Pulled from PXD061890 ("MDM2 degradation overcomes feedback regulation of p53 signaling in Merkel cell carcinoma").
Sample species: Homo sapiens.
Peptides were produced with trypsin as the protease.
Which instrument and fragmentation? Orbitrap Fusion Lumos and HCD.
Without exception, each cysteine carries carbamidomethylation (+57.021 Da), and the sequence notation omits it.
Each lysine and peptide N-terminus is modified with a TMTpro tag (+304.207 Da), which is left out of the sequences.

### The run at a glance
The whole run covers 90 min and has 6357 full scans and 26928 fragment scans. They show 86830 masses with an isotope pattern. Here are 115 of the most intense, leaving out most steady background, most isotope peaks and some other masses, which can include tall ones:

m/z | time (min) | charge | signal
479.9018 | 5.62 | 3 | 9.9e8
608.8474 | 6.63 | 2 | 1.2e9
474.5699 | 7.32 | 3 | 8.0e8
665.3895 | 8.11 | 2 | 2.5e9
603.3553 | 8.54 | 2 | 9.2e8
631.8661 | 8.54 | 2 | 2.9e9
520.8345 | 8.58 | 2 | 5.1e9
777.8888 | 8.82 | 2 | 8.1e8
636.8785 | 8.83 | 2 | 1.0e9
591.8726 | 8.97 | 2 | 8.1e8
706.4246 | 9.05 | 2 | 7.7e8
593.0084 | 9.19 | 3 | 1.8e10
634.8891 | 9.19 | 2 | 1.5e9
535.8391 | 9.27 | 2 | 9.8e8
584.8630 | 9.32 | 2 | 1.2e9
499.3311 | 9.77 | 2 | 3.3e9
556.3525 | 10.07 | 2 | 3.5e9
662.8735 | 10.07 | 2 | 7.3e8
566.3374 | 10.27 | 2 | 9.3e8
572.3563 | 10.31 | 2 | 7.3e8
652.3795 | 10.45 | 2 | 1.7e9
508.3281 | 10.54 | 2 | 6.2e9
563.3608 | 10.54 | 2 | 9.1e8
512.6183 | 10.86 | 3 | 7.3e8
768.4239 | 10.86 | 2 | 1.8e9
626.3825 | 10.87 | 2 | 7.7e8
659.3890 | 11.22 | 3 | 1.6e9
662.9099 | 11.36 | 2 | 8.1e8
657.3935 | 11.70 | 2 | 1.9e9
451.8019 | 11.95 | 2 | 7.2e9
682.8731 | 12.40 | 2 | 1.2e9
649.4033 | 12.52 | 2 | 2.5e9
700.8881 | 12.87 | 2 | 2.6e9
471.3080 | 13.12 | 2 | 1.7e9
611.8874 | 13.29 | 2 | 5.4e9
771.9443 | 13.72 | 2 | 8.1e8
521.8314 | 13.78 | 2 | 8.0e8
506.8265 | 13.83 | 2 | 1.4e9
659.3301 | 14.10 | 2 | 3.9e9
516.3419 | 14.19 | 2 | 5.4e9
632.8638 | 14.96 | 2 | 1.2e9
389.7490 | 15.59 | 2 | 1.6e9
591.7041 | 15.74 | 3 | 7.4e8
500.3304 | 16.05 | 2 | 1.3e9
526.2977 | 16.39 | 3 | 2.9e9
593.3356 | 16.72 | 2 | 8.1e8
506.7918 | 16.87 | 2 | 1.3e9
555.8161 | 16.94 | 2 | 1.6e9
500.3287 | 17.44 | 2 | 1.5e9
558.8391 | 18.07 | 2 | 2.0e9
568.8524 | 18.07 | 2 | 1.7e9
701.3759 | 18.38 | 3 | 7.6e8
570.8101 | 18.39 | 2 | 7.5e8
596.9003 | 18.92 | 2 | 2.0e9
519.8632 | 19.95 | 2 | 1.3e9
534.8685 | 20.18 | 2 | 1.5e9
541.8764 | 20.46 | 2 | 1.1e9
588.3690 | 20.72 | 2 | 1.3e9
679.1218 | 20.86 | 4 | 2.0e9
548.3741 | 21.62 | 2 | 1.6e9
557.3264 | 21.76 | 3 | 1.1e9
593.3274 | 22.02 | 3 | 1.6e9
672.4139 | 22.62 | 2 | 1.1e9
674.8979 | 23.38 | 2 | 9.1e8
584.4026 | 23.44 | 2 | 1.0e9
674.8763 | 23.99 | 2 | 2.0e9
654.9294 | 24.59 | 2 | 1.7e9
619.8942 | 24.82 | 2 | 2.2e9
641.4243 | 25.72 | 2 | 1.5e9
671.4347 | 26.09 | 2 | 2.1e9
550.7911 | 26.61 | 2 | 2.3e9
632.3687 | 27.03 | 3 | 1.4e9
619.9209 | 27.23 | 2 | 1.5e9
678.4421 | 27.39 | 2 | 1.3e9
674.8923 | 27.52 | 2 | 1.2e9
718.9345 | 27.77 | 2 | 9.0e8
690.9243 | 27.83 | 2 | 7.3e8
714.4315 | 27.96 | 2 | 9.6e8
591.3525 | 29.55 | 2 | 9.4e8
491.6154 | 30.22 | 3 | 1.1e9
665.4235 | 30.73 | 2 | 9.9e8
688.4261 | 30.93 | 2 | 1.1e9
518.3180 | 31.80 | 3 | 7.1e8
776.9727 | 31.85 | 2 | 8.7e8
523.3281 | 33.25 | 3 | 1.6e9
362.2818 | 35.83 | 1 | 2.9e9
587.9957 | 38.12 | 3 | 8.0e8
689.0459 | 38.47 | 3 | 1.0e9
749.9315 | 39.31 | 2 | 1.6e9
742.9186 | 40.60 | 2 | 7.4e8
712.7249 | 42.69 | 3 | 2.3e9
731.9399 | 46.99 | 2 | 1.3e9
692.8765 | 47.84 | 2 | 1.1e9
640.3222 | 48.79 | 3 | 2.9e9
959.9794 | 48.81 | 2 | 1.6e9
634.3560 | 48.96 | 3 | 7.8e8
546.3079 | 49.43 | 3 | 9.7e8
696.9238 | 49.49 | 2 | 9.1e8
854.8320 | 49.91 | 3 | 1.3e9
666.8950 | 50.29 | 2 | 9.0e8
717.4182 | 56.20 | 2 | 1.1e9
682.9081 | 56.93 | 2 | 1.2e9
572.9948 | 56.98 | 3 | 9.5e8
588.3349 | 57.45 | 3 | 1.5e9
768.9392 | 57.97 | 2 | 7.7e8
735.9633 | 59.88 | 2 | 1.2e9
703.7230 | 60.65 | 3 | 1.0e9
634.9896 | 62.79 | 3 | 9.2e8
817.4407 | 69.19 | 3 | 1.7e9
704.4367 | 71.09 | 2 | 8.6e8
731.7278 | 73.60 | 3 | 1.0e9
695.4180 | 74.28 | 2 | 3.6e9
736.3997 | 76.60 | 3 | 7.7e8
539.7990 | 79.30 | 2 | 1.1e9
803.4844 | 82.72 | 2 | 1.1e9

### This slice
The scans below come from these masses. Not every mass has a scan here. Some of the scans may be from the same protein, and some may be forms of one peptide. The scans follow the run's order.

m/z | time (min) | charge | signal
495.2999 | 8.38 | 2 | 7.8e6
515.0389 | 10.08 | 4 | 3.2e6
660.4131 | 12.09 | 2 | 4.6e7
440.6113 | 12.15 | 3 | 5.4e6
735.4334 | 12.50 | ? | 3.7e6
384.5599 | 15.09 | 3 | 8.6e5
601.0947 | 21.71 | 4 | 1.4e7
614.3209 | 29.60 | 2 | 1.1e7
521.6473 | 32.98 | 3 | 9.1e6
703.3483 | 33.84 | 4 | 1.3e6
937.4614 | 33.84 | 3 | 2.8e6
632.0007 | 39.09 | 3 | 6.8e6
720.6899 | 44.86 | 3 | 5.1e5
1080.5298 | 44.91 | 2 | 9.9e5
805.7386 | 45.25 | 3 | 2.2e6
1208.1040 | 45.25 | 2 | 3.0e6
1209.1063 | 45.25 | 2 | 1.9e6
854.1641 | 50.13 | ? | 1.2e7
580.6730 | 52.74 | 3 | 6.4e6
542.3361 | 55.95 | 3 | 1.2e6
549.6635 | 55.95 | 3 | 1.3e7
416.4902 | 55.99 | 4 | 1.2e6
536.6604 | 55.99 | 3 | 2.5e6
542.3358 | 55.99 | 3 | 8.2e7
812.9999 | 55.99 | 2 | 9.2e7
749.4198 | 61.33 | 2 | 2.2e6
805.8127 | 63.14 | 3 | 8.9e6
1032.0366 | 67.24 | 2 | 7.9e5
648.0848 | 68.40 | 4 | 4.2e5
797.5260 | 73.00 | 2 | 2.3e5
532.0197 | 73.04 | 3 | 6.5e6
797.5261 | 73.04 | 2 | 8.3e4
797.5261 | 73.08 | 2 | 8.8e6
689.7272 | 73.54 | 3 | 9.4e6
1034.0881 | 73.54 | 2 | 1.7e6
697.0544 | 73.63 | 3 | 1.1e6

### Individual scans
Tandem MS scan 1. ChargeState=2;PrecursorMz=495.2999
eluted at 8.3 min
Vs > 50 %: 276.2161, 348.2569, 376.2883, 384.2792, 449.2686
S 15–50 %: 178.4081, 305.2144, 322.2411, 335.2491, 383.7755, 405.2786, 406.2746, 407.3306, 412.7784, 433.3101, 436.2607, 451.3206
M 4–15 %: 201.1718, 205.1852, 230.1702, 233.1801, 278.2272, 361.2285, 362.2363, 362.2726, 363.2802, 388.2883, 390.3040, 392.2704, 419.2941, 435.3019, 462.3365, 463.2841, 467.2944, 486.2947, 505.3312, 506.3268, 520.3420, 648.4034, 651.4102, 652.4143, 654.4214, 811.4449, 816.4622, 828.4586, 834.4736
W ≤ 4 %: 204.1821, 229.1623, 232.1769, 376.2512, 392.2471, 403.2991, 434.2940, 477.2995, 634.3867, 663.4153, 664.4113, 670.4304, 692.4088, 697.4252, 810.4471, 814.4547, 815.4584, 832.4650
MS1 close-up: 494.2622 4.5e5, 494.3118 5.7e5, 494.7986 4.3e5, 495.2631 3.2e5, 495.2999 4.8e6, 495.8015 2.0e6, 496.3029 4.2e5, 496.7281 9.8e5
First choice: no reliable match

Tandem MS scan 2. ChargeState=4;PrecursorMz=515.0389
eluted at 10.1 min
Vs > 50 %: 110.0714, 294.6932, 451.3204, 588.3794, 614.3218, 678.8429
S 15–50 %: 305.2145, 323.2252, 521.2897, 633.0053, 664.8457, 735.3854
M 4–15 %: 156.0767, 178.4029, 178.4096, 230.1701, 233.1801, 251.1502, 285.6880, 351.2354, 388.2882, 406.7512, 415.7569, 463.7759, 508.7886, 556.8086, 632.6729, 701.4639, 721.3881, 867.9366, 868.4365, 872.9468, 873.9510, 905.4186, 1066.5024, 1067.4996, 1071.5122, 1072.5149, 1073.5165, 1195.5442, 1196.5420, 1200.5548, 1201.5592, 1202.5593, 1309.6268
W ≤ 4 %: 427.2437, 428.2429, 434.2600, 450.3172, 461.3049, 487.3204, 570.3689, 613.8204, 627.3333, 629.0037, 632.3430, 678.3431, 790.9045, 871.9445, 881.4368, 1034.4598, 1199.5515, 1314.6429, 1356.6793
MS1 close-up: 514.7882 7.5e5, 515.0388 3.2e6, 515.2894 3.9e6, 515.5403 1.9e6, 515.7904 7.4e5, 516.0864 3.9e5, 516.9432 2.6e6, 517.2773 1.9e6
First choice: ELEERIMELHK plus a sodium ion in place of a proton (+21.982 Da), site not determined (confidence 90%)
From: Band 4.1-like protein 1 (EPB41L1, Q9H4G0)
Ions assigned: 451.3204 (y1) | 588.3794 (y2) | 294.6932 (y2^2+) | 701.4639 (y3) | 351.2354 (y3^2+) | 415.7569 (y4^2+) | 434.2600 (b1) | 614.3218 (b7^2+) | 1356.6793 (b8) | 678.8429 (b8^2+) | 735.3854 (b9^2+) | 570.3689 (y2-H2O) | 406.7512 (y4-H2O^2+) | 251.1502 (LH internal) | 110.0714 (imm H) | 305.2145 (intact tag)

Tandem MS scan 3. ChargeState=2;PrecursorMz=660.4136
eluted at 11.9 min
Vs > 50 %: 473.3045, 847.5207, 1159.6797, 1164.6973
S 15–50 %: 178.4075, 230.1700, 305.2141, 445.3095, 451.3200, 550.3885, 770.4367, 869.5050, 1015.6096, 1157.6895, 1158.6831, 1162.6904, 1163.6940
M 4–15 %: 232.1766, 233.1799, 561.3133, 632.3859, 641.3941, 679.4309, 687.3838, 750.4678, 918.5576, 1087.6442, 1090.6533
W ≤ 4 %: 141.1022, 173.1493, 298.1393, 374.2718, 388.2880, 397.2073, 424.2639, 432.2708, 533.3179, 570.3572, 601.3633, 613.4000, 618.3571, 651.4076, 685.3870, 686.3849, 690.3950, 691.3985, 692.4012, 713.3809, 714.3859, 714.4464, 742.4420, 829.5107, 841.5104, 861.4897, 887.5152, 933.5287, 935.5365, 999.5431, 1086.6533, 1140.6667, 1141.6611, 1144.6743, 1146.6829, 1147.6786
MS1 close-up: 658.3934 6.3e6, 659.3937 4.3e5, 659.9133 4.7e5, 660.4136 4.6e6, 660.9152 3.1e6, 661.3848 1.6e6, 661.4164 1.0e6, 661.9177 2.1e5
First choice: PAPAEVK (confidence 99%)
From: Neural cell adhesion molecule 1 (NCAM1, P13591)
Ions assigned: 451.3200 (y1) | 550.3885 (y2) | 679.4309 (y3) | 750.4678 (y4) | 847.5207 (y5) | 424.2639 (y5^2+) | 918.5576 (y6) | 473.3045 (b2) | 570.3572 (b3) | 641.3941 (b4) | 770.4367 (b5) | 869.5050 (b6) | 829.5107 (y5-H2O) | 374.2718 (a1) | 445.3095 (a2) | 613.4000 (a4) | 742.4420 (a5) | 841.5104 (a6) | 651.4076 (precursor-H2O^2+) | 298.1393 (PAE internal) | 397.2073 (PAEV internal) | 305.2141 (intact tag)

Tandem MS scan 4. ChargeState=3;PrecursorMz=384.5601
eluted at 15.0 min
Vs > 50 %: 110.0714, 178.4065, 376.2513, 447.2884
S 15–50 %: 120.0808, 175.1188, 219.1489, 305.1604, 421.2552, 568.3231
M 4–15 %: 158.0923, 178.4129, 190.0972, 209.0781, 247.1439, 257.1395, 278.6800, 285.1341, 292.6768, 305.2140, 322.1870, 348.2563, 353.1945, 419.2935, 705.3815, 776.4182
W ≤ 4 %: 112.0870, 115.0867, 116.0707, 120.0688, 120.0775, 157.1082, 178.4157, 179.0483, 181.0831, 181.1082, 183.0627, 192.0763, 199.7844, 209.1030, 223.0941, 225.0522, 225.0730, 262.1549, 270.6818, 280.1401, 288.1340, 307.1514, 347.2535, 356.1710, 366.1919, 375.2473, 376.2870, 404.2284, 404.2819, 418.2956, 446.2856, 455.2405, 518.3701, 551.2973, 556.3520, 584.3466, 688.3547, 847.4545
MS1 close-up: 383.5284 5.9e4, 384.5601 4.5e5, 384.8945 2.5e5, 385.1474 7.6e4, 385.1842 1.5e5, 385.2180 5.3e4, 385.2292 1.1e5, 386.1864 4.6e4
First choice: AAHFVFR (confidence 99%)
From: Neural cell adhesion molecule 1 (NCAM1, P13591)
Ions assigned: 175.1188 (y1) | 322.1870 (y2) | 421.2552 (y3) | 568.3231 (y4) | 705.3815 (y5) | 353.1945 (y5^2+) | 776.4182 (y6) | 376.2513 (b1) | 447.2884 (b2) | 584.3466 (b3) | 292.6768 (b3^2+) | 157.1082 (y1-H2O) | 158.0923 (y1-NH3) | 305.1604 (y2-NH3) | 404.2284 (y3-NH3) | 551.2973 (y4-NH3) | 688.3547 (y5-NH3) | 348.2563 (a1) | 419.2935 (a2) | 556.3520 (a3) | 181.1082 (AH-CO internal) | 209.1030 (AH internal) | 219.1489 (FV-CO internal) | 247.1439 (FV internal) | 257.1395 (HF-CO internal) | 285.1341 (HF internal) | 356.1710 (AHF internal) | 455.2405 (AHFV internal) | 110.0714 (imm H) | 112.0870 (imm R-NH3) | 120.0808 (imm F) | 305.2140 (intact tag)

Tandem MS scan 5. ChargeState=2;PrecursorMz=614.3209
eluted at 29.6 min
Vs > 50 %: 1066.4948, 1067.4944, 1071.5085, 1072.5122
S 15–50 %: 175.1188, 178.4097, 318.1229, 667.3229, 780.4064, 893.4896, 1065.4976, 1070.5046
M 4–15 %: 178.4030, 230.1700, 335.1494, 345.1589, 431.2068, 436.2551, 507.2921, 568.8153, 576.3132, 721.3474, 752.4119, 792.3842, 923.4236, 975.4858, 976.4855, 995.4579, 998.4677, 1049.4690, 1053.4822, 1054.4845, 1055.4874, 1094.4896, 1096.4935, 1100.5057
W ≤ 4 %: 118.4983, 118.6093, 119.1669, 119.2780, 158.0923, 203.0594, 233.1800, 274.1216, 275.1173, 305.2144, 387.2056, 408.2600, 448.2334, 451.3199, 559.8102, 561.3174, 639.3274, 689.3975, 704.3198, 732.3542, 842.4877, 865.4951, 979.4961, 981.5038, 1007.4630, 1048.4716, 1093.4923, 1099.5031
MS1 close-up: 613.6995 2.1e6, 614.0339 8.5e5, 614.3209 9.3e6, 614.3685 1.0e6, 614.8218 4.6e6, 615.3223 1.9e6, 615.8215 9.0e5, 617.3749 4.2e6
First choice: MACLLCR (confidence 99%)
From: RNA-binding protein 5 (RBM5, P52756)
Ions assigned: 175.1188 (y1) | 335.1494 (y2) | 448.2334 (y3) | 561.3174 (y4) | 721.3474 (y5) | 792.3842 (y6) | 436.2551 (b1) | 507.2921 (b2) | 667.3229 (b3) | 780.4064 (b4) | 893.4896 (b5) | 158.0923 (y1-NH3) | 318.1229 (y2-NH3) | 431.2068 (y3-NH3) | 704.3198 (y5-NH3) | 408.2600 (a1) | 639.3274 (a3) | 752.4119 (a4) | 865.4951 (a5) | 345.1589 (ACL internal) | 387.2056 (CLL internal) | 305.2144 (intact tag)

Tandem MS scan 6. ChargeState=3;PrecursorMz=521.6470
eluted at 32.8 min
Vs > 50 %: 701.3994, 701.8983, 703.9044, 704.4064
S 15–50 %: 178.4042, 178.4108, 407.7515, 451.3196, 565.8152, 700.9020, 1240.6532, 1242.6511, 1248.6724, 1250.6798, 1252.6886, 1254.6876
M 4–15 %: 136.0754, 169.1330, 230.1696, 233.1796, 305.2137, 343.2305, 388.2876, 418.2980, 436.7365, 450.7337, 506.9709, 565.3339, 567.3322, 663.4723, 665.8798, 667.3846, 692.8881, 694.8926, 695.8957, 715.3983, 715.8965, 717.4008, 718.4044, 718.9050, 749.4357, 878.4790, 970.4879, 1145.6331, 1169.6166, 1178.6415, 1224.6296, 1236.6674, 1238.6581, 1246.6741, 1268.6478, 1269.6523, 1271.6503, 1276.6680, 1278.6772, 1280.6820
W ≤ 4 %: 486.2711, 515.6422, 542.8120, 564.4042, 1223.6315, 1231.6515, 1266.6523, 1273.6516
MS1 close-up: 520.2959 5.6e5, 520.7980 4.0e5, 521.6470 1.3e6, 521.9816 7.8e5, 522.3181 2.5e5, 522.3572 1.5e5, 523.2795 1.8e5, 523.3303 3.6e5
First choice: LTTEEVIK with a sodium ion in place of a proton (+21.982 Da); the site is not settled (confidence 40%) or anything else (confidence 60%)
From: Protein phosphatase 1G (PPM1G, O15355), if the peptide is right
Ions assigned: 451.3196 (y1) | 564.4042 (y2) | 663.4723 (y3) | 407.7515 (y4^2+) | 1145.6331 (y7) | 418.2980 (b1) | 749.4357 (b4) | 515.6422 (precursor-H2O^3+) | 305.2137 (intact tag)

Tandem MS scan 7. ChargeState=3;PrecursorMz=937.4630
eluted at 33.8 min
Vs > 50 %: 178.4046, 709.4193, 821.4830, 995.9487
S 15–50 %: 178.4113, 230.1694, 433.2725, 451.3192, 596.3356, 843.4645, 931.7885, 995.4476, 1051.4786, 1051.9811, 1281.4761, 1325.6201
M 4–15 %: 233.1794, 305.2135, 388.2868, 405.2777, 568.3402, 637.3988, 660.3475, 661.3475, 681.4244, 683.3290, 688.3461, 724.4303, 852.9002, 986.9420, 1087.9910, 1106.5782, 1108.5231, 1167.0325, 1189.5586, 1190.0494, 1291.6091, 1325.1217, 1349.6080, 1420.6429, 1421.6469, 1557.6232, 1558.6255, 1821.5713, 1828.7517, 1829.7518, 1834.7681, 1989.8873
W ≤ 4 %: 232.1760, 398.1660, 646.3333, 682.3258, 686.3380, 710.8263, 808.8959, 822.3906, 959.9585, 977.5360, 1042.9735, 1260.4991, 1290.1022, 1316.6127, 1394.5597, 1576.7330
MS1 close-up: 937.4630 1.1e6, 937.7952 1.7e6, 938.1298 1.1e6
First choice: QYLPGNEQGVACSGSDPSWK with a sodium ion in place of a proton (+21.982 Da); the site is not settled (confidence 90%)
From: Probable cytosolic iron-sulfur protein assembly protein CIAO1 (CIAO1, O76071)
Ions assigned: 451.3192 (y1) | 637.3988 (y2) | 724.4303 (y3) | 821.4830 (y4) | 1349.6080 (y9) | 1420.6429 (y10) | 710.8263 (y10^2+) | 1576.7330 (y12) | 852.9002 (y13^2+) | 1051.4786 (y17^2+) | 433.2725 (b1) | 596.3356 (b2) | 709.4193 (b3) | 977.5360 (b6) | 1106.5782 (b7) | 1989.8873 (b16) | 1042.9735 (y17-NH3^2+) | 405.2777 (a1) | 568.3402 (a2) | 681.4244 (a3) | 931.7885 (precursor-NH3^3+) | 398.1660 (PGNE internal) | 305.2135 (intact tag) | 1051.9811 (y17^2+ M+1) | 1421.6469 (y10 M+1)

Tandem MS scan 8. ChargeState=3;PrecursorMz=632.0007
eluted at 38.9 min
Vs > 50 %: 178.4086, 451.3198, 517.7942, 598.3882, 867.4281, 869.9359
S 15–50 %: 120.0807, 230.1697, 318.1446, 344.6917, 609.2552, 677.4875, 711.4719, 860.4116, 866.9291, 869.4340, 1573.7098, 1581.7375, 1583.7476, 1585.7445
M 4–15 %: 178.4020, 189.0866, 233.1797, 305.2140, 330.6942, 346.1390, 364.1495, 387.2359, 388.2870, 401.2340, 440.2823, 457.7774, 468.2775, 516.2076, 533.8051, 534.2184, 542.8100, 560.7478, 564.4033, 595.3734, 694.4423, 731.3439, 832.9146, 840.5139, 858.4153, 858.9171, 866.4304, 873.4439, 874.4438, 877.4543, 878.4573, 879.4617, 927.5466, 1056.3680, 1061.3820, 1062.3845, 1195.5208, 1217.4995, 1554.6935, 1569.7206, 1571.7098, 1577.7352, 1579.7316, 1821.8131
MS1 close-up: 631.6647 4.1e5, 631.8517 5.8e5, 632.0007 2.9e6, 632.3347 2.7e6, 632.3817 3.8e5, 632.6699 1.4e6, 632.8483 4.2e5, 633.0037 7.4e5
First choice: YYNDYGDIIK plus a sodium ion in place of a proton (+21.982 Da), site not determined (confidence 90%)
From: Cohesin subunit SA-2 (STAG2, Q8N3U4) (or a close relative)
Ions assigned: 451.3198 (y1) | 564.4033 (y2) | 677.4875 (y3) | 517.7942 (y6^2+) | 468.2775 (b1) | 860.4116 (b4) | 1217.4995 (b7) | 440.2823 (a1) | 305.2140 (intact tag)

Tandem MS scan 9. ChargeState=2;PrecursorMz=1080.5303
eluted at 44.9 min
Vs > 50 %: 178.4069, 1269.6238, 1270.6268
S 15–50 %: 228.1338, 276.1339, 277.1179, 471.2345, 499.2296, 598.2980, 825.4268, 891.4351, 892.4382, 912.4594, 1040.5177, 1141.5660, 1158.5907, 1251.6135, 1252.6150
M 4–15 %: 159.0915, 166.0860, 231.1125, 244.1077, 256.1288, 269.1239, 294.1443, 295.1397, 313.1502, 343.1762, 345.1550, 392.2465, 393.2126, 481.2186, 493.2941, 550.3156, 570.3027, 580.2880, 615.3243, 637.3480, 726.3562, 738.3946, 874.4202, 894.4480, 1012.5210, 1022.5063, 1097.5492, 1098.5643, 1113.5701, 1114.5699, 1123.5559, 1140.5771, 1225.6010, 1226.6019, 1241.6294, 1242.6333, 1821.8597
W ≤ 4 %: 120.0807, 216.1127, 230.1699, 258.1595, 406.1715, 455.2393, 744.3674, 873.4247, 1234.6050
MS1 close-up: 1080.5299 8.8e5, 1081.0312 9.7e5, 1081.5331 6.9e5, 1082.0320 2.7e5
First choice: STGSTSSQTQPGTGWVQF (confidence 99%)
From: Adaptin ear-binding coat-associated protein 2 (NECAP2, Q9NVZ3)
Ions assigned: 166.0860 (y1) | 294.1443 (y2) | 393.2126 (y3) | 891.4351 (y8) | 392.2465 (b1) | 493.2941 (b2) | 550.3156 (b3) | 637.3480 (b4) | 738.3946 (b5) | 825.4268 (b6) | 912.4594 (b7) | 1040.5177 (b8) | 1141.5660 (b9) | 1269.6238 (b10) | 276.1339 (y2-H2O) | 277.1179 (y2-NH3) | 873.4247 (y8-H2O) | 894.4480 (b7-H2O) | 1022.5063 (b8-H2O) | 1123.5559 (b9-H2O) | 1251.6135 (b10-H2O) | 1012.5210 (a8) | 1113.5701 (a9) | 1241.6294 (a10) | 216.1127 (GW-CO internal) | 228.1338 (VQ internal) | 244.1077 (GW internal) | 256.1288 (PGT internal) | 313.1502 (PGTG internal) | 343.1762 (GWV internal) | 345.1550 (TGW internal) | 471.2345 (GWVQ internal) | 499.2296 (PGTGW internal) | 598.2980 (PGTGWV internal) | 120.0807 (imm F) | 159.0915 (imm W) | 892.4382 (y8 M+1) | 1114.5699 (a9 M+1) | 1242.6333 (a10 M+1) | 1252.6150 (b10-H2O M+1) | 1270.6268 (b10 M+1)

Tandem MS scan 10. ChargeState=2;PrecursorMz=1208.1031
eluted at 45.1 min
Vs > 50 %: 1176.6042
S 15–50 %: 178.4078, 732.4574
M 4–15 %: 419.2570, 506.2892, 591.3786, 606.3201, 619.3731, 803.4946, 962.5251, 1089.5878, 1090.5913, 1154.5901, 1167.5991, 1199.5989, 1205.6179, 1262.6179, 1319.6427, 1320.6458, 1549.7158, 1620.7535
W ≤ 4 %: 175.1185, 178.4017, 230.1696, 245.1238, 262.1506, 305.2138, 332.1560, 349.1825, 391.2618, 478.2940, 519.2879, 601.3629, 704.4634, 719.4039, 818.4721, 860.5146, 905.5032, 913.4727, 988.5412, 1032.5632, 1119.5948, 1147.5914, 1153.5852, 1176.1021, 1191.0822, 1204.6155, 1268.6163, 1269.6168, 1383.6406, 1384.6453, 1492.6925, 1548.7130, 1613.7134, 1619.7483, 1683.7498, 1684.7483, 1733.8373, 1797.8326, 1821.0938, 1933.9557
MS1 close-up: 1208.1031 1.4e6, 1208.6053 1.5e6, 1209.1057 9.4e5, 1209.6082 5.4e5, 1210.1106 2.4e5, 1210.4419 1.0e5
First choice: NSLLAGGDDDTM[+15.9949]SVISGISSR (confidence 99%)
From: Cohesin subunit SA-2 (STAG2, Q8N3U4)
Ions assigned: 175.1185 (y1) | 262.1506 (y2) | 349.1825 (y3) | 519.2879 (y5) | 606.3201 (y6) | 719.4039 (y7) | 818.4721 (y8) | 905.5032 (y9) | 1153.5852 (y11) | 1268.6163 (y12) | 1383.6406 (y13) | 1683.7498 (y17) | 419.2570 (b1) | 506.2892 (b2) | 619.3731 (b3) | 732.4574 (b4) | 803.4946 (b5) | 860.5146 (b6) | 1032.5632 (b8) | 1147.5914 (b9) | 1262.6179 (b10) | 245.1238 (y2-NH3) | 332.1560 (y3-NH3) | 988.5412 (y10-CH4SO) | 1089.5878 (y11-CH4SO) | 1204.6155 (y12-CH4SO) | 1319.6427 (y13-CH4SO) | 1548.7130 (y16-CH4SO) | 1619.7483 (y17-CH4SO) | 601.3629 (b3-H2O) | 1492.6925 (b12-H2O) | 391.2618 (a1) | 478.2940 (a2) | 591.3786 (a3) | 704.4634 (a4) | 1119.5948 (a9) | 1176.1021 (precursor-CH4SO^2+) | 1199.5989 (precursor-NH3^2+) | 305.2138 (intact tag) | 1090.5913 (y11-CH4SO M+1) | 1205.6179 (y12-CH4SO M+1) | 1320.6458 (y13-CH4SO M+1) | 1384.6453 (y13 M+1)

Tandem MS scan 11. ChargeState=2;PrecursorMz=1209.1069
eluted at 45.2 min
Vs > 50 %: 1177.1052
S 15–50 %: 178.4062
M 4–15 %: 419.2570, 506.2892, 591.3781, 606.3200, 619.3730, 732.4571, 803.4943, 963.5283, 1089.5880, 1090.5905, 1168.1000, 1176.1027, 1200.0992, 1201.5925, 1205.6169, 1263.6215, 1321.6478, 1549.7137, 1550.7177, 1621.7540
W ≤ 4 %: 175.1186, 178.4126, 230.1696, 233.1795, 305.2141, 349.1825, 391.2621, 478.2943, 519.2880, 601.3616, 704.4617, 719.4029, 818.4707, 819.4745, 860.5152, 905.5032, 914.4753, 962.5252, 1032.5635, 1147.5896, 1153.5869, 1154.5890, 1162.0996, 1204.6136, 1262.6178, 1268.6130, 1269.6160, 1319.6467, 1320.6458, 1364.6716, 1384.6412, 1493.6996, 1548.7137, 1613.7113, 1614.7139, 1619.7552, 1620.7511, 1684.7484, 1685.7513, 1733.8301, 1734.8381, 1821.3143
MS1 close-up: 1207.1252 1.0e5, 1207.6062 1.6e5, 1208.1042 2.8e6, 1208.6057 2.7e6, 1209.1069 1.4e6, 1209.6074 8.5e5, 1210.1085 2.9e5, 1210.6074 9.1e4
First choice: NSLLAGGDDDTM[+15.9949]SVISGISSR selected as M+2 (confidence 99%)
From: Cohesin subunit SA-2 (STAG2, Q8N3U4)
Ions assigned: 175.1186 (y1) | 349.1825 (y3) | 519.2880 (y5) | 606.3200 (y6) | 719.4029 (y7) | 818.4707 (y8) | 905.5032 (y9) | 1153.5869 (y11) | 1268.6130 (y12) | 419.2570 (b1) | 506.2892 (b2) | 619.3730 (b3) | 732.4571 (b4) | 803.4943 (b5) | 860.5152 (b6) | 1032.5635 (b8) | 1147.5896 (b9) | 1262.6178 (b10) | 1089.5880 (y11-CH4SO) | 1204.6136 (y12-CH4SO) | 1319.6467 (y13-CH4SO) | 1548.7137 (y16-CH4SO) | 1619.7552 (y17-CH4SO) | 601.3616 (b3-H2O) | 391.2621 (a1) | 478.2943 (a2) | 591.3781 (a3) | 704.4617 (a4) | 1176.1027 (precursor-CH4SO^2+) | 305.2141 (intact tag) | 819.4745 (y8 M+1) | 1090.5905 (y11-CH4SO M+1) | 1154.5890 (y11 M+1) | 1205.6169 (y12-CH4SO M+1) | 1263.6215 (b10 M+1) | 1269.6160 (y12 M+1) | 1320.6458 (y13-CH4SO M+1) | 1321.6478 (y13-CH4SO M+2) | 1549.7137 (y16-CH4SO M+1) | 1550.7177 (y16-CH4SO M+2) | 1620.7511 (y17-CH4SO M+1) | 1621.7540 (y17-CH4SO M+2)

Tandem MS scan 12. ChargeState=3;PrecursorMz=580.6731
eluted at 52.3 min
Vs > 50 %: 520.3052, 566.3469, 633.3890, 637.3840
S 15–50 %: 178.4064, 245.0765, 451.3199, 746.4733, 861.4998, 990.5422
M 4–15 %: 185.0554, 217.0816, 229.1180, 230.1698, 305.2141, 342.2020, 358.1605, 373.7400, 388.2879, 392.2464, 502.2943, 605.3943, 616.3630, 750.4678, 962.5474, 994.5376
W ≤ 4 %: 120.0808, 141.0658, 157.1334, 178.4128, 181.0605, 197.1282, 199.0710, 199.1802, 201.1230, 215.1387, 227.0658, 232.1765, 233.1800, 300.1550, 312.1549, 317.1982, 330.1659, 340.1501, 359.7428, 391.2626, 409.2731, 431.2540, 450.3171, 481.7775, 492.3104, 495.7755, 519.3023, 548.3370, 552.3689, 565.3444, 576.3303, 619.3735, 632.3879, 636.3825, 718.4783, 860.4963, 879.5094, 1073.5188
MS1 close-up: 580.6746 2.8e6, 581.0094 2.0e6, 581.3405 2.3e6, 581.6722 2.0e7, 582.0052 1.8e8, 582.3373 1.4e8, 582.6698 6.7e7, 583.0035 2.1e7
First choice: SQLIDELADK (confidence 99%)
From: Cohesin subunit SA-2 (STAG2, Q8N3U4)
Ions assigned: 451.3199 (y1) | 566.3469 (y2) | 637.3840 (y3) | 750.4678 (y4) | 879.5094 (y5) | 994.5376 (y6) | 392.2464 (b1) | 520.3052 (b2) | 633.3890 (b3) | 746.4733 (b4) | 861.4998 (b5) | 990.5422 (b6) | 548.3370 (y2-H2O) | 619.3735 (y3-H2O) | 431.2540 (y5-H2O^2+) | 502.2943 (b2-H2O) | 616.3630 (b3-NH3) | 492.3104 (a2) | 605.3943 (a3) | 718.4783 (a4) | 962.5474 (a6) | 201.1230 (ID-CO internal) | 217.0816 (DE-CO internal) | 227.0658 (DE-H2O internal) | 229.1180 (ID internal) | 245.0765 (DE internal) | 300.1550 (LAD internal) | 340.1501 (IDE-H2O internal) | 342.2020 (LID internal) | 358.1605 (IDE internal) | 305.2141 (intact tag)

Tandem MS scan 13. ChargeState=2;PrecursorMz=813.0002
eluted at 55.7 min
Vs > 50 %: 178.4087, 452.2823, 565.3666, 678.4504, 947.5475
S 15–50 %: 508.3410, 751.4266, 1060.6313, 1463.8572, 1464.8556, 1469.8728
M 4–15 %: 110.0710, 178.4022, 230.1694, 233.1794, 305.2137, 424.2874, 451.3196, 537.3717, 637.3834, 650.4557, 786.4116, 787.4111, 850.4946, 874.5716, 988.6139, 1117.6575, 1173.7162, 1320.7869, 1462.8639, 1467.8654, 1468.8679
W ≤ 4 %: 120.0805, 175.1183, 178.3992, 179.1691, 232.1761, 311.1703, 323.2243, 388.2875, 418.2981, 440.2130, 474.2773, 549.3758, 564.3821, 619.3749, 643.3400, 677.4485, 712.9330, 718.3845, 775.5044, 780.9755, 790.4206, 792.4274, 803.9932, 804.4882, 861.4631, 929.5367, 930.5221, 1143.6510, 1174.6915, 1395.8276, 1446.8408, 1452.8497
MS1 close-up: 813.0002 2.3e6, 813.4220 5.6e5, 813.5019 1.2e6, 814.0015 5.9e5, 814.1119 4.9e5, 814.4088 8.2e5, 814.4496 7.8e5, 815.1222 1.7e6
First choice: FILPVNEGK (confidence 99%)
From: Ribosome maturation protein SBDS (SBDS, Q9Y3A5)
Ions assigned: 451.3196 (y1) | 508.3410 (y2) | 637.3834 (y3) | 751.4266 (y4) | 850.4946 (y5) | 947.5475 (y6) | 474.2773 (y6^2+) | 1060.6313 (y7) | 1173.7162 (y8) | 452.2823 (b1) | 565.3666 (b2) | 678.4504 (b3) | 775.5044 (b4) | 874.5716 (b5) | 988.6139 (b6) | 1117.6575 (b7) | 619.3749 (y3-H2O) | 929.5367 (y6-H2O) | 930.5221 (y6-NH3) | 424.2874 (a1) | 537.3717 (a2) | 650.4557 (a3) | 803.9932 (precursor-H2O^2+) | 804.4882 (precursor-NH3^2+) | 311.1703 (PVN internal) | 440.2130 (PVNE internal) | 120.0805 (imm F) | 305.2137 (intact tag)

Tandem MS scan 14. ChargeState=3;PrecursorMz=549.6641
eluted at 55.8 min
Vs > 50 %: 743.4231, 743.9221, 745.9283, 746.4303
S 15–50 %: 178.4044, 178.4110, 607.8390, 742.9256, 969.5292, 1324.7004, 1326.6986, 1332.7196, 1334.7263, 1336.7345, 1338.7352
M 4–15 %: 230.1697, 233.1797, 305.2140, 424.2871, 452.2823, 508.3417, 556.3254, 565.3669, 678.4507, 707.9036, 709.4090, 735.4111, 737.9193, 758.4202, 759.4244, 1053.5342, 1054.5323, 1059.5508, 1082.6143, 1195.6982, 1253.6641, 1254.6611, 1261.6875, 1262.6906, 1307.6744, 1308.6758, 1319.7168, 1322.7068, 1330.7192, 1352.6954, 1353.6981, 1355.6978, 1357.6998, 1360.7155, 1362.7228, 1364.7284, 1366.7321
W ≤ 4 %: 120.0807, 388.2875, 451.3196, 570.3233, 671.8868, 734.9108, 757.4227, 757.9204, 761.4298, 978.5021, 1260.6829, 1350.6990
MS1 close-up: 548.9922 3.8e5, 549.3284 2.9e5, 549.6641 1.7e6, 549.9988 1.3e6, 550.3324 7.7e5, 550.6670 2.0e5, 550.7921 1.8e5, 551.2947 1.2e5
First choice: FILPVNEGK + a sodium ion in place of a proton (+21.982 Da) (site open) (confidence 35%) or anything else (confidence 65%)
From: Ribosome maturation protein SBDS (SBDS, Q9Y3A5), if the peptide is right
Ions assigned: 451.3196 (y1) | 508.3417 (y2) | 969.5292 (y6) | 1082.6143 (y7) | 1195.6982 (y8) | 452.2823 (b1) | 565.3669 (b2) | 678.4507 (b3) | 424.2871 (a1) | 120.0807 (imm F) | 305.2140 (intact tag)

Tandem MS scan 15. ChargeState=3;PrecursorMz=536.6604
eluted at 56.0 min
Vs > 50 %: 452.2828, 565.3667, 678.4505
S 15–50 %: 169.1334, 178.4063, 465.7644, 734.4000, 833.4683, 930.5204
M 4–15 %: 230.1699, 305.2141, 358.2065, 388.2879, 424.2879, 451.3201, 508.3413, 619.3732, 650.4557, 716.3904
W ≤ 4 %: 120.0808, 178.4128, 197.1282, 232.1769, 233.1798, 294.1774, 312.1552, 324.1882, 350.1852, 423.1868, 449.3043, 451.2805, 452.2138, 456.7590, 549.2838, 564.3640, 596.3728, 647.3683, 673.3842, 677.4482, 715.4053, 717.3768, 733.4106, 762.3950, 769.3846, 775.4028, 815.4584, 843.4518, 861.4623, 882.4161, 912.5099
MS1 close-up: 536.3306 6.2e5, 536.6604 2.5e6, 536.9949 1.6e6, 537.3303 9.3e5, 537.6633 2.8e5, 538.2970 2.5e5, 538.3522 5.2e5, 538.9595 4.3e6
Compared with scan 13, the neutral mass is about 17.03 Da lighter. The peaks in common include that scan's b1, b2, b3, y1 and y2. Moved by the same mass, divided by the ion's charge: that scan's y4 to 734.4000, y5 to 833.4683, y6 to 930.5204, y6^2+ to 465.7644.
First choice: FILPVN[-17.0265]EGK (confidence 75%) or anything else (confidence 25%)
From: Ribosome maturation protein SBDS (SBDS, Q9Y3A5), if the peptide is right
Ions assigned: 451.3201 (y1) | 508.3413 (y2) | 734.4000 (y4) | 833.4683 (y5) | 930.5204 (y6) | 465.7644 (y6^2+) | 452.2828 (b1) | 565.3667 (b2) | 678.4505 (b3) | 619.3732 (y3-H2O) | 716.3904 (y4-H2O) | 717.3768 (y4-NH3) | 815.4584 (y5-H2O) | 912.5099 (y6-H2O) | 456.7590 (y6-H2O^2+) | 424.2879 (a1) | 650.4557 (a3) | 169.1334 (PV-CO internal) | 197.1282 (PV internal) | 423.1868 (PVN[-17.0265]E internal) | 120.0808 (imm F) | 305.2141 (intact tag)

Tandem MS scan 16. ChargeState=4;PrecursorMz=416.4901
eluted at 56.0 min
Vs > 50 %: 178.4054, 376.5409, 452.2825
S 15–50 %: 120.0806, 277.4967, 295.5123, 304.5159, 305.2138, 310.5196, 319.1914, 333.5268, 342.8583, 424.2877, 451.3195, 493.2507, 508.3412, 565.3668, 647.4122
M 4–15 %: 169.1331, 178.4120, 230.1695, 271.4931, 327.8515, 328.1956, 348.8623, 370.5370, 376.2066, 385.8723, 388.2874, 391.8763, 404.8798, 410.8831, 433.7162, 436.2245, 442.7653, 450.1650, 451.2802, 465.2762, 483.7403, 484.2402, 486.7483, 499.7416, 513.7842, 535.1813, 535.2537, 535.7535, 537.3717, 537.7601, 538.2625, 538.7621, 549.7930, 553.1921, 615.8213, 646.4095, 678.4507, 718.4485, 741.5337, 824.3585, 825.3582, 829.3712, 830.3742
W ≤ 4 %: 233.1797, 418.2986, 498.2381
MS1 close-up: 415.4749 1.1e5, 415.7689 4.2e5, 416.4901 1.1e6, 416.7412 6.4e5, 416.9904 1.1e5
Relative to scan 13, the neutral mass is about 37.95 Da heavier. The peaks in common include that scan's b1, b2, b3, y1 and y2. Moved by the same mass, divided by the ion's charge: scan 13's y6^2+ to 493.2507.
First choice: FILPVNEGK plus a calcium ion in place of two protons (+37.947 Da), site not determined (confidence 90%)
From: Ribosome maturation protein SBDS (SBDS, Q9Y3A5)
Ions assigned: 451.3195 (y1) | 508.3412 (y2) | 493.2507 (y6^2+) | 549.7930 (y7^2+) | 452.2825 (b1) | 565.3668 (b2) | 678.4507 (b3) | 424.2877 (a1) | 537.3717 (a2) | 535.1813 (PVNE[+37.9469]G internal) | 120.0806 (imm F) | 305.2138 (intact tag)

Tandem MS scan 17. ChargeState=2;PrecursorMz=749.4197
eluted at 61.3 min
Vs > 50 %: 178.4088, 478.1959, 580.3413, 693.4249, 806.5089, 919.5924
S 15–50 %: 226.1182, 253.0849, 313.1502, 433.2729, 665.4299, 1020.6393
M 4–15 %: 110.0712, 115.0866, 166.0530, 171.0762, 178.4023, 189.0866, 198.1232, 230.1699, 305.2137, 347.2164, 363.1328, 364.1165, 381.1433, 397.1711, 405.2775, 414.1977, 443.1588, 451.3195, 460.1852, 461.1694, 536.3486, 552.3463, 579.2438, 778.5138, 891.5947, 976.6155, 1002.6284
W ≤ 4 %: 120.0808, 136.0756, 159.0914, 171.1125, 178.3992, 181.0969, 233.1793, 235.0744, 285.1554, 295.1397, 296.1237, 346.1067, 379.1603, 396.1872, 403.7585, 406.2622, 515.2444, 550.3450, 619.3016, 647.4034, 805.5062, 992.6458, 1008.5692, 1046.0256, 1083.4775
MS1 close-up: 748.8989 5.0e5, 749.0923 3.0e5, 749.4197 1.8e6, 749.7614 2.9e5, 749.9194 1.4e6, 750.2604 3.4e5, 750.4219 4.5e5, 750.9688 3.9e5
First choice: QFILLTPQSM[+15.9949] (confidence 99%)
From: Structural maintenance of chromosomes protein 6 (SMC6, Q96SB8)
Ions assigned: 166.0530 (y1) | 253.0849 (y2) | 381.1433 (y3) | 478.1959 (y4) | 579.2438 (y5) | 433.2729 (b1) | 580.3413 (b2) | 693.4249 (b3) | 806.5089 (b4) | 919.5924 (b5) | 1020.6393 (b6) | 189.0866 (y2-CH4SO) | 235.0744 (y2-H2O) | 363.1328 (y3-H2O) | 364.1165 (y3-NH3) | 414.1977 (y4-CH4SO) | 460.1852 (y4-H2O) | 461.1694 (y4-NH3) | 515.2444 (y5-CH4SO) | 1002.6284 (b6-H2O) | 405.2775 (a1) | 552.3463 (a2) | 665.4299 (a3) | 778.5138 (a4) | 891.5947 (a5) | 992.6458 (a6) | 198.1232 (PQ-CO internal) | 226.1182 (PQ internal) | 295.1397 (PQS-H2O internal) | 313.1502 (PQS internal) | 120.0808 (imm F) | 305.2137 (intact tag)

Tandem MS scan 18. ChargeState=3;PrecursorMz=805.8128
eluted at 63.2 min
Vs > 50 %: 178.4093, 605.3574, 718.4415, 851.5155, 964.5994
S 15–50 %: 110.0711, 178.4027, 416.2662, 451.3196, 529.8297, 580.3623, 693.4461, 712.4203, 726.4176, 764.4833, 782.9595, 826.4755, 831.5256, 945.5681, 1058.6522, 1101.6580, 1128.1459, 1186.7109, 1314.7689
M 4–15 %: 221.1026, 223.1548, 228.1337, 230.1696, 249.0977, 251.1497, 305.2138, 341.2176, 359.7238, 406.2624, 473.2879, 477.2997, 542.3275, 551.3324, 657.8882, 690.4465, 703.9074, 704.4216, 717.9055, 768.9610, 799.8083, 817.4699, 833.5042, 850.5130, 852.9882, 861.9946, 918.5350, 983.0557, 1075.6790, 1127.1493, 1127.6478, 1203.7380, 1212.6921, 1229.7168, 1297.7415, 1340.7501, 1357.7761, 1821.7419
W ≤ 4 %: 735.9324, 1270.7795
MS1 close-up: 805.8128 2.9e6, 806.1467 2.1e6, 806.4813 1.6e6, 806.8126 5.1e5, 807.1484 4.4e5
First choice: TAQILNLQQHLSALEK (confidence 99%)
From: Structural maintenance of chromosomes protein 6 (SMC6, Q96SB8)
Ions assigned: 451.3196 (y1) | 580.3623 (y2) | 693.4461 (y3) | 764.4833 (y4) | 851.5155 (y5) | 964.5994 (y6) | 1101.6580 (y7) | 551.3324 (y7^2+) | 1229.7168 (y8) | 1357.7761 (y9) | 735.9324 (y10^2+) | 406.2624 (b1) | 477.2997 (b2) | 605.3574 (b3) | 718.4415 (b4) | 831.5256 (b5) | 945.5681 (b6) | 1058.6522 (b7) | 1186.7109 (b8) | 1314.7689 (b9) | 726.4176 (b10^2+) | 782.9595 (b11^2+) | 826.4755 (b12^2+) | 861.9946 (b13^2+) | 918.5350 (b14^2+) | 983.0557 (b15^2+) | 833.5042 (y5-H2O) | 542.3275 (y7-H2O^2+) | 1212.6921 (y8-NH3) | 1340.7501 (y9-NH3) | 1297.7415 (b9-NH3) | 717.9055 (b10-NH3^2+) | 817.4699 (b12-H2O^2+) | 852.9882 (b13-H2O^2+) | 690.4465 (a4) | 799.8083 (precursor-H2O^3+) | 223.1548 (HL-CO internal) | 228.1337 (LN internal) | 251.1497 (HL internal) | 341.2176 (ILN internal) | 110.0711 (imm H) | 305.2138 (intact tag)

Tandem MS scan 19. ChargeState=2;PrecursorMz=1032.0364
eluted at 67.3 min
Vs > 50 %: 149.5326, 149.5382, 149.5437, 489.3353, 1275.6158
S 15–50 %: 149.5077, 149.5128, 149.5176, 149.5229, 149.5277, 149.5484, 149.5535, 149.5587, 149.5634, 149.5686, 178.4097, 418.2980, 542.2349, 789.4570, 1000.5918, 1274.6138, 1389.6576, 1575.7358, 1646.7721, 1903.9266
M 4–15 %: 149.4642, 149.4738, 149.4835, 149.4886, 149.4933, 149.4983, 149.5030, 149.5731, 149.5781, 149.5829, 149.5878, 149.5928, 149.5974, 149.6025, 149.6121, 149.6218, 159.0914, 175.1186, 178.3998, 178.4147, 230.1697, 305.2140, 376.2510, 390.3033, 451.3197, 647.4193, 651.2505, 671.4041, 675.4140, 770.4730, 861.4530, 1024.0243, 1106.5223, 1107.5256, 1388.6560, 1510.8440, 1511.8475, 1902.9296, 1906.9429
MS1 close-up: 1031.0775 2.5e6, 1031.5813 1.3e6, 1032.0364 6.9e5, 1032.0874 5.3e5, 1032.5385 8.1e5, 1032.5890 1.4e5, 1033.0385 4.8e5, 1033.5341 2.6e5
First choice: LAWNPAGTLLASCGGDR (confidence 90%)
From: Probable cytosolic iron-sulfur protein assembly protein CIAO1 (CIAO1, O76071)
Ions assigned: 175.1186 (y1) | 651.2505 (y6) | 1106.5223 (y11) | 1274.6138 (y13) | 1388.6560 (y14) | 418.2980 (b1) | 489.3353 (b2) | 675.4140 (b3) | 789.4570 (b4) | 390.3033 (a1) | 647.4193 (a3) | 159.0914 (imm W) | 305.2140 (intact tag) | 1107.5256 (y11 M+1)

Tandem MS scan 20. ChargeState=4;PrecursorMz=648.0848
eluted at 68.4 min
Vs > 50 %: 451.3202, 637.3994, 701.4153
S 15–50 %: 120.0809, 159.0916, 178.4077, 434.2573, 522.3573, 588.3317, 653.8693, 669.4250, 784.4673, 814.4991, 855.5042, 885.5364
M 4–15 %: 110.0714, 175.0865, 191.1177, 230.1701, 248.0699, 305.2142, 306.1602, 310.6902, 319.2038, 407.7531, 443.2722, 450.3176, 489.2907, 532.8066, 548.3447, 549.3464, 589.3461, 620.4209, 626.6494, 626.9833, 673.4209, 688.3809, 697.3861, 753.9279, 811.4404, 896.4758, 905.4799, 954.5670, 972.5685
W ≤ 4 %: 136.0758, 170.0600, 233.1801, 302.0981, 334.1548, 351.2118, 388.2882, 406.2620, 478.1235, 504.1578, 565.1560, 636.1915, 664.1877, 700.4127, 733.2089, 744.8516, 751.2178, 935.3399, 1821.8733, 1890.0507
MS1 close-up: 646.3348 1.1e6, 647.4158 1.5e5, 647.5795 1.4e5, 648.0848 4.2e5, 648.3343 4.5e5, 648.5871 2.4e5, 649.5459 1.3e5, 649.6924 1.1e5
First choice: EPGLLASCSDDGEVAFWK (confidence 99%)
From: Probable cytosolic iron-sulfur protein assembly protein CIAO1 (CIAO1, O76071)
Ions assigned: 451.3202 (y1) | 637.3994 (y2) | 319.2038 (y2^2+) | 784.4673 (y3) | 855.5042 (y4) | 954.5670 (y5) | 434.2573 (b1) | 588.3317 (b3) | 701.4153 (b4) | 814.4991 (b5) | 885.5364 (b6) | 972.5685 (b7) | 310.6902 (y2-NH3^2+) | 406.2620 (a1) | 673.4209 (a4) | 248.0699 (SC internal) | 302.0981 (DGE internal) | 306.1602 (FW-CO internal) | 334.1548 (FW internal) | 478.1235 (CSDD internal) | 120.0809 (imm F) | 159.0916 (imm W) | 305.2142 (intact tag)

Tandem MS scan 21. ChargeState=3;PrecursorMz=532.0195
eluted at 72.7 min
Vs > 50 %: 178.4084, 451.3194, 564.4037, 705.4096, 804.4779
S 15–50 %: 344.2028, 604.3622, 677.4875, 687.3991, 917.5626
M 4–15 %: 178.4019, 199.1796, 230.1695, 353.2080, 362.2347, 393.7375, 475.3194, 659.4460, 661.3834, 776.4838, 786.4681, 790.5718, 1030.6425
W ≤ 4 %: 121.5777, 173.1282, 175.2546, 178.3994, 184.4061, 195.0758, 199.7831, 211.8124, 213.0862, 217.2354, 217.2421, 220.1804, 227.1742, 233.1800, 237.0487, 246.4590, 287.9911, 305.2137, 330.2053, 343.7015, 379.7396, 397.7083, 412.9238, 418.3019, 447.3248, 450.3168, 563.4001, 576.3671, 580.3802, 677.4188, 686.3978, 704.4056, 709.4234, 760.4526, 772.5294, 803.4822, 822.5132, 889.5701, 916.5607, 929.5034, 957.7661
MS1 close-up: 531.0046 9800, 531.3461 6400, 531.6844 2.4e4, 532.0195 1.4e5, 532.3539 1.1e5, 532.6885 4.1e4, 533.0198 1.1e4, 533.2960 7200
First choice: GIETVLLIK (confidence 99%)
From: Structural maintenance of chromosomes protein 6 (SMC6, Q96SB8)
Ions assigned: 451.3194 (y1) | 564.4037 (y2) | 677.4875 (y3) | 790.5718 (y4) | 362.2347 (b1) | 475.3194 (b2) | 604.3622 (b3) | 705.4096 (b4) | 804.4779 (b5) | 917.5626 (b6) | 1030.6425 (b7) | 687.3991 (b4-H2O) | 786.4681 (b5-H2O) | 447.3248 (a2) | 576.3671 (a3) | 677.4188 (a4) | 776.4838 (a5) | 889.5701 (a6) | 199.1796 (LL-CO internal) | 227.1742 (LL internal) | 305.2137 (intact tag)

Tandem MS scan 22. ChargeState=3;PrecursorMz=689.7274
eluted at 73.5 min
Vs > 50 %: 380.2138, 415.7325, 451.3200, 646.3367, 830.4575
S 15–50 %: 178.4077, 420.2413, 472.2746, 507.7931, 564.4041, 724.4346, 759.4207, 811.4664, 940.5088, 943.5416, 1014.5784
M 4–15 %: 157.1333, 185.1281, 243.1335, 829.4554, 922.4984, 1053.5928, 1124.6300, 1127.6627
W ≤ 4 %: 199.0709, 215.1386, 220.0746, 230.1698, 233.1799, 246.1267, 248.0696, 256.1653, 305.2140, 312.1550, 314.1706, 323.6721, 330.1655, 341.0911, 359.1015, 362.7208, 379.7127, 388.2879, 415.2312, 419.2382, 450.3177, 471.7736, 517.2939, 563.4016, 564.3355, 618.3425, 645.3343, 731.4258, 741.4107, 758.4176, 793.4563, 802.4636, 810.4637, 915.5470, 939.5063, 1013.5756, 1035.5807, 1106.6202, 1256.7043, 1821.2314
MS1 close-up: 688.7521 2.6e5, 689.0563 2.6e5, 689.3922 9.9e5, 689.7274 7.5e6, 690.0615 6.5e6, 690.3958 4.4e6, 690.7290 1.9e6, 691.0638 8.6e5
First choice: DPELALAIESCLK (confidence 99%)
From: Structural maintenance of chromosomes protein 6 (SMC6, Q96SB8)
Ions assigned: 451.3200 (y1) | 564.4041 (y2) | 724.4346 (y3) | 362.7208 (y3^2+) | 811.4664 (y4) | 940.5088 (y5) | 1053.5928 (y6) | 1124.6300 (y7) | 420.2413 (b1) | 517.2939 (b2) | 646.3367 (b3) | 759.4207 (b4) | 830.4575 (b5) | 943.5416 (b6) | 1014.5784 (b7) | 1127.6627 (b8) | 1256.7043 (b9) | 793.4563 (y4-H2O) | 922.4984 (y5-H2O) | 1035.5807 (y6-H2O) | 1106.6202 (y7-H2O) | 741.4107 (b4-H2O) | 618.3425 (a3) | 731.4258 (a4) | 802.4636 (a5) | 915.5470 (a6) | 157.1333 (LA-CO internal) | 185.1281 (LA internal) | 215.1386 (EL-CO internal) | 220.0746 (SC-CO internal) | 243.1335 (EL internal) | 248.0696 (SC internal) | 256.1653 (ALA internal) | 312.1550 (IES-H2O internal) | 314.1706 (ELA internal) | 330.1655 (IES internal) | 305.2140 (intact tag)

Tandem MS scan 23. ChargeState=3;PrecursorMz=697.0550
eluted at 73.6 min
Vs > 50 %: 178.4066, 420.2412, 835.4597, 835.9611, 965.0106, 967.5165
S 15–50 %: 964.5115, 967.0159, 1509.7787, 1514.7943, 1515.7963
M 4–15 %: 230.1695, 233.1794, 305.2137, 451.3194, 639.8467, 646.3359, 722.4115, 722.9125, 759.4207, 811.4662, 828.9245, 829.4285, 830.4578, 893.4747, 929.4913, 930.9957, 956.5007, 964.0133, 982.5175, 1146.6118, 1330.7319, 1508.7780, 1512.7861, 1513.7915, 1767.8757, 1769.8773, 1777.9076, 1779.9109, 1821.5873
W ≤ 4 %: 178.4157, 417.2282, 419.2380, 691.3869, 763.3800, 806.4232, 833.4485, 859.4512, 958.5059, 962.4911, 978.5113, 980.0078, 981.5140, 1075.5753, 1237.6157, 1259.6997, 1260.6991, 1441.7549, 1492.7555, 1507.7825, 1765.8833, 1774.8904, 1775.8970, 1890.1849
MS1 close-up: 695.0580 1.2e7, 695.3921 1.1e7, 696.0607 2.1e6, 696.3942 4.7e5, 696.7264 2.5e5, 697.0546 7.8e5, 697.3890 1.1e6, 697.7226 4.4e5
Against scan 22, this peptide measures about 21.98 Da heavier. Shared peaks include scan 22's b1, b3, b4, b5, y1 and y4. Moved by the same mass: that scan's y5 to 962.4911, y6 to 1075.5753, y7 to 1146.6118.
First choice: DPELALAIESCLK + a sodium ion in place of a proton (+21.982 Da) (site open) (confidence 90%)
From: Structural maintenance of chromosomes protein 6 (SMC6, Q96SB8)
Ions assigned: 451.3194 (y1) | 811.4662 (y4) | 962.4911 (y5) | 1075.5753 (y6) | 1146.6118 (y7) | 1259.6997 (y8) | 1330.7319 (y9) | 722.4115 (y10^2+) | 835.4597 (y12^2+) | 420.2412 (b1) | 646.3359 (b3) | 759.4207 (b4) | 830.4578 (b5) | 305.2137 (intact tag) | 722.9125 (y10^2+ M+1) | 835.9611 (y12^2+ M+1) | 1260.6991 (y8 M+1)

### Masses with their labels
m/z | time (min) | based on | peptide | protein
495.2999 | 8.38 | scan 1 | unknown | -
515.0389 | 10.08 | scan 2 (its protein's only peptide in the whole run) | ELEERIMELHK plus a sodium ion in place of a proton (+21.982 Da), site not determined | EPB41L1 (rests on one peptide)
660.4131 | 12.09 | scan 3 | PAPAEVK | NCAM1
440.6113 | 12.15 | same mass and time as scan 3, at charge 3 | PAPAEVK | NCAM1
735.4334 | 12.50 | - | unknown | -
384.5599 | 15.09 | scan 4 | AAHFVFR | NCAM1
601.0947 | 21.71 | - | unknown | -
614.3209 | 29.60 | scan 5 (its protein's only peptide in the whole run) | MACLLCR | RBM5 (rests on one peptide)
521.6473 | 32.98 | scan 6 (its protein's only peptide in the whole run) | LTTEEVIK and a sodium ion in place of a proton (+21.982 Da), position not fixed by the fragments (only a guess) | PPM1G, if the peptide is right (rests on one peptide)
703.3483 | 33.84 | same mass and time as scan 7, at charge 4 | QYLPGNEQGVACSGSDPSWK plus a sodium ion in place of a proton (+21.982 Da), site not determined | CIAO1
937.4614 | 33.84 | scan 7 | QYLPGNEQGVACSGSDPSWK and a sodium ion in place of a proton (+21.982 Da), position not fixed by the fragments | CIAO1
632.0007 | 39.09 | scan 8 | YYNDYGDIIK + a sodium ion in place of a proton (+21.982 Da) (site open) | STAG2 (or a close relative)
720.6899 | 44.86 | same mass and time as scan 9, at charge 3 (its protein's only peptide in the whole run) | STGSTSSQTQPGTGWVQF | NECAP2 (rests on one peptide)
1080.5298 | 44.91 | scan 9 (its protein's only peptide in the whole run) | STGSTSSQTQPGTGWVQF | NECAP2 (rests on one peptide)
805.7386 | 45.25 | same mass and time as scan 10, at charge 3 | NSLLAGGDDDTM[+15.9949]SVISGISSR | STAG2
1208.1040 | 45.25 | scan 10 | NSLLAGGDDDTM[+15.9949]SVISGISSR | STAG2
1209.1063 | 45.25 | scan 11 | NSLLAGGDDDTM[+15.9949]SVISGISSR selected as M+2 | STAG2
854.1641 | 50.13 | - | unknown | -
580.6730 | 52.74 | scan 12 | SQLIDELADK | STAG2
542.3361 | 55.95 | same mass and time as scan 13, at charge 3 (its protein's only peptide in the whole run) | FILPVNEGK | SBDS (rests on one peptide)
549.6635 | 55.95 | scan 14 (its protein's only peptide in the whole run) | FILPVNEGK + a sodium ion in place of a proton (+21.982 Da) (site open) (only a guess) | SBDS, if the peptide is right (rests on one peptide)
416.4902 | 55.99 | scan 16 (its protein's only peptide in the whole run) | FILPVNEGK, carrying a calcium ion in place of two protons (+37.947 Da) at an undetermined site | SBDS (rests on one peptide)
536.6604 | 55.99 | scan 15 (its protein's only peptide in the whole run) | FILPVN[-17.0265]EGK (uncertain) | SBDS, if the peptide is right (rests on one peptide)
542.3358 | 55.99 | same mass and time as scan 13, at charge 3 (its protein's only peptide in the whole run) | FILPVNEGK | SBDS (rests on one peptide)
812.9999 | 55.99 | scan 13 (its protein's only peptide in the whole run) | FILPVNEGK | SBDS (rests on one peptide)
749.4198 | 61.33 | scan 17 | QFILLTPQSM[+15.9949] | SMC6
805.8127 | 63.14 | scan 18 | TAQILNLQQHLSALEK | SMC6
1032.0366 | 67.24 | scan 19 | LAWNPAGTLLASCGGDR | CIAO1
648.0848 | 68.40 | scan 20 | EPGLLASCSDDGEVAFWK | CIAO1
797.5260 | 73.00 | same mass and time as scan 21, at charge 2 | GIETVLLIK | SMC6
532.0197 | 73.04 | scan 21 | GIETVLLIK | SMC6
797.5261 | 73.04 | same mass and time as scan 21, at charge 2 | GIETVLLIK | SMC6
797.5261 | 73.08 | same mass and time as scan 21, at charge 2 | GIETVLLIK | SMC6
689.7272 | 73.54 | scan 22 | DPELALAIESCLK | SMC6
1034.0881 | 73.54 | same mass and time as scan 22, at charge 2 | DPELALAIESCLK | SMC6
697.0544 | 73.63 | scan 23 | DPELALAIESCLK + a sodium ion in place of a proton (+21.982 Da) (site open) | SMC6

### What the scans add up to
- Scans 3 and 4: 2 peptides of Neural cell adhesion molecule 1 (NCAM1, P13591). These scans cover residues 695-701 and 836-842 of its 858 residues.
- Scans 7, 19 and 20: 3 peptides of Probable cytosolic iron-sulfur protein assembly protein CIAO1 (CIAO1, O76071). These scans cover residues 22-38, 223-242 and 315-332 of its 339 residues.
- Scans 8, 10, 11 and 12: 3 peptides of Cohesin subunit SA-2 (STAG2, Q8N3U4). These scans cover residues 655-664, 892-901 and 1046-1066 of its 1231 residues. 1 of the peptides could also come from a close relative.
- Scans 17, 18, 21, 22 and 23: 4 peptides of Structural maintenance of chromosomes protein 6 (SMC6, Q96SB8). These scans cover residues 516-528, 607-615, 679-694 and 1044-1053 of its 1091 residues.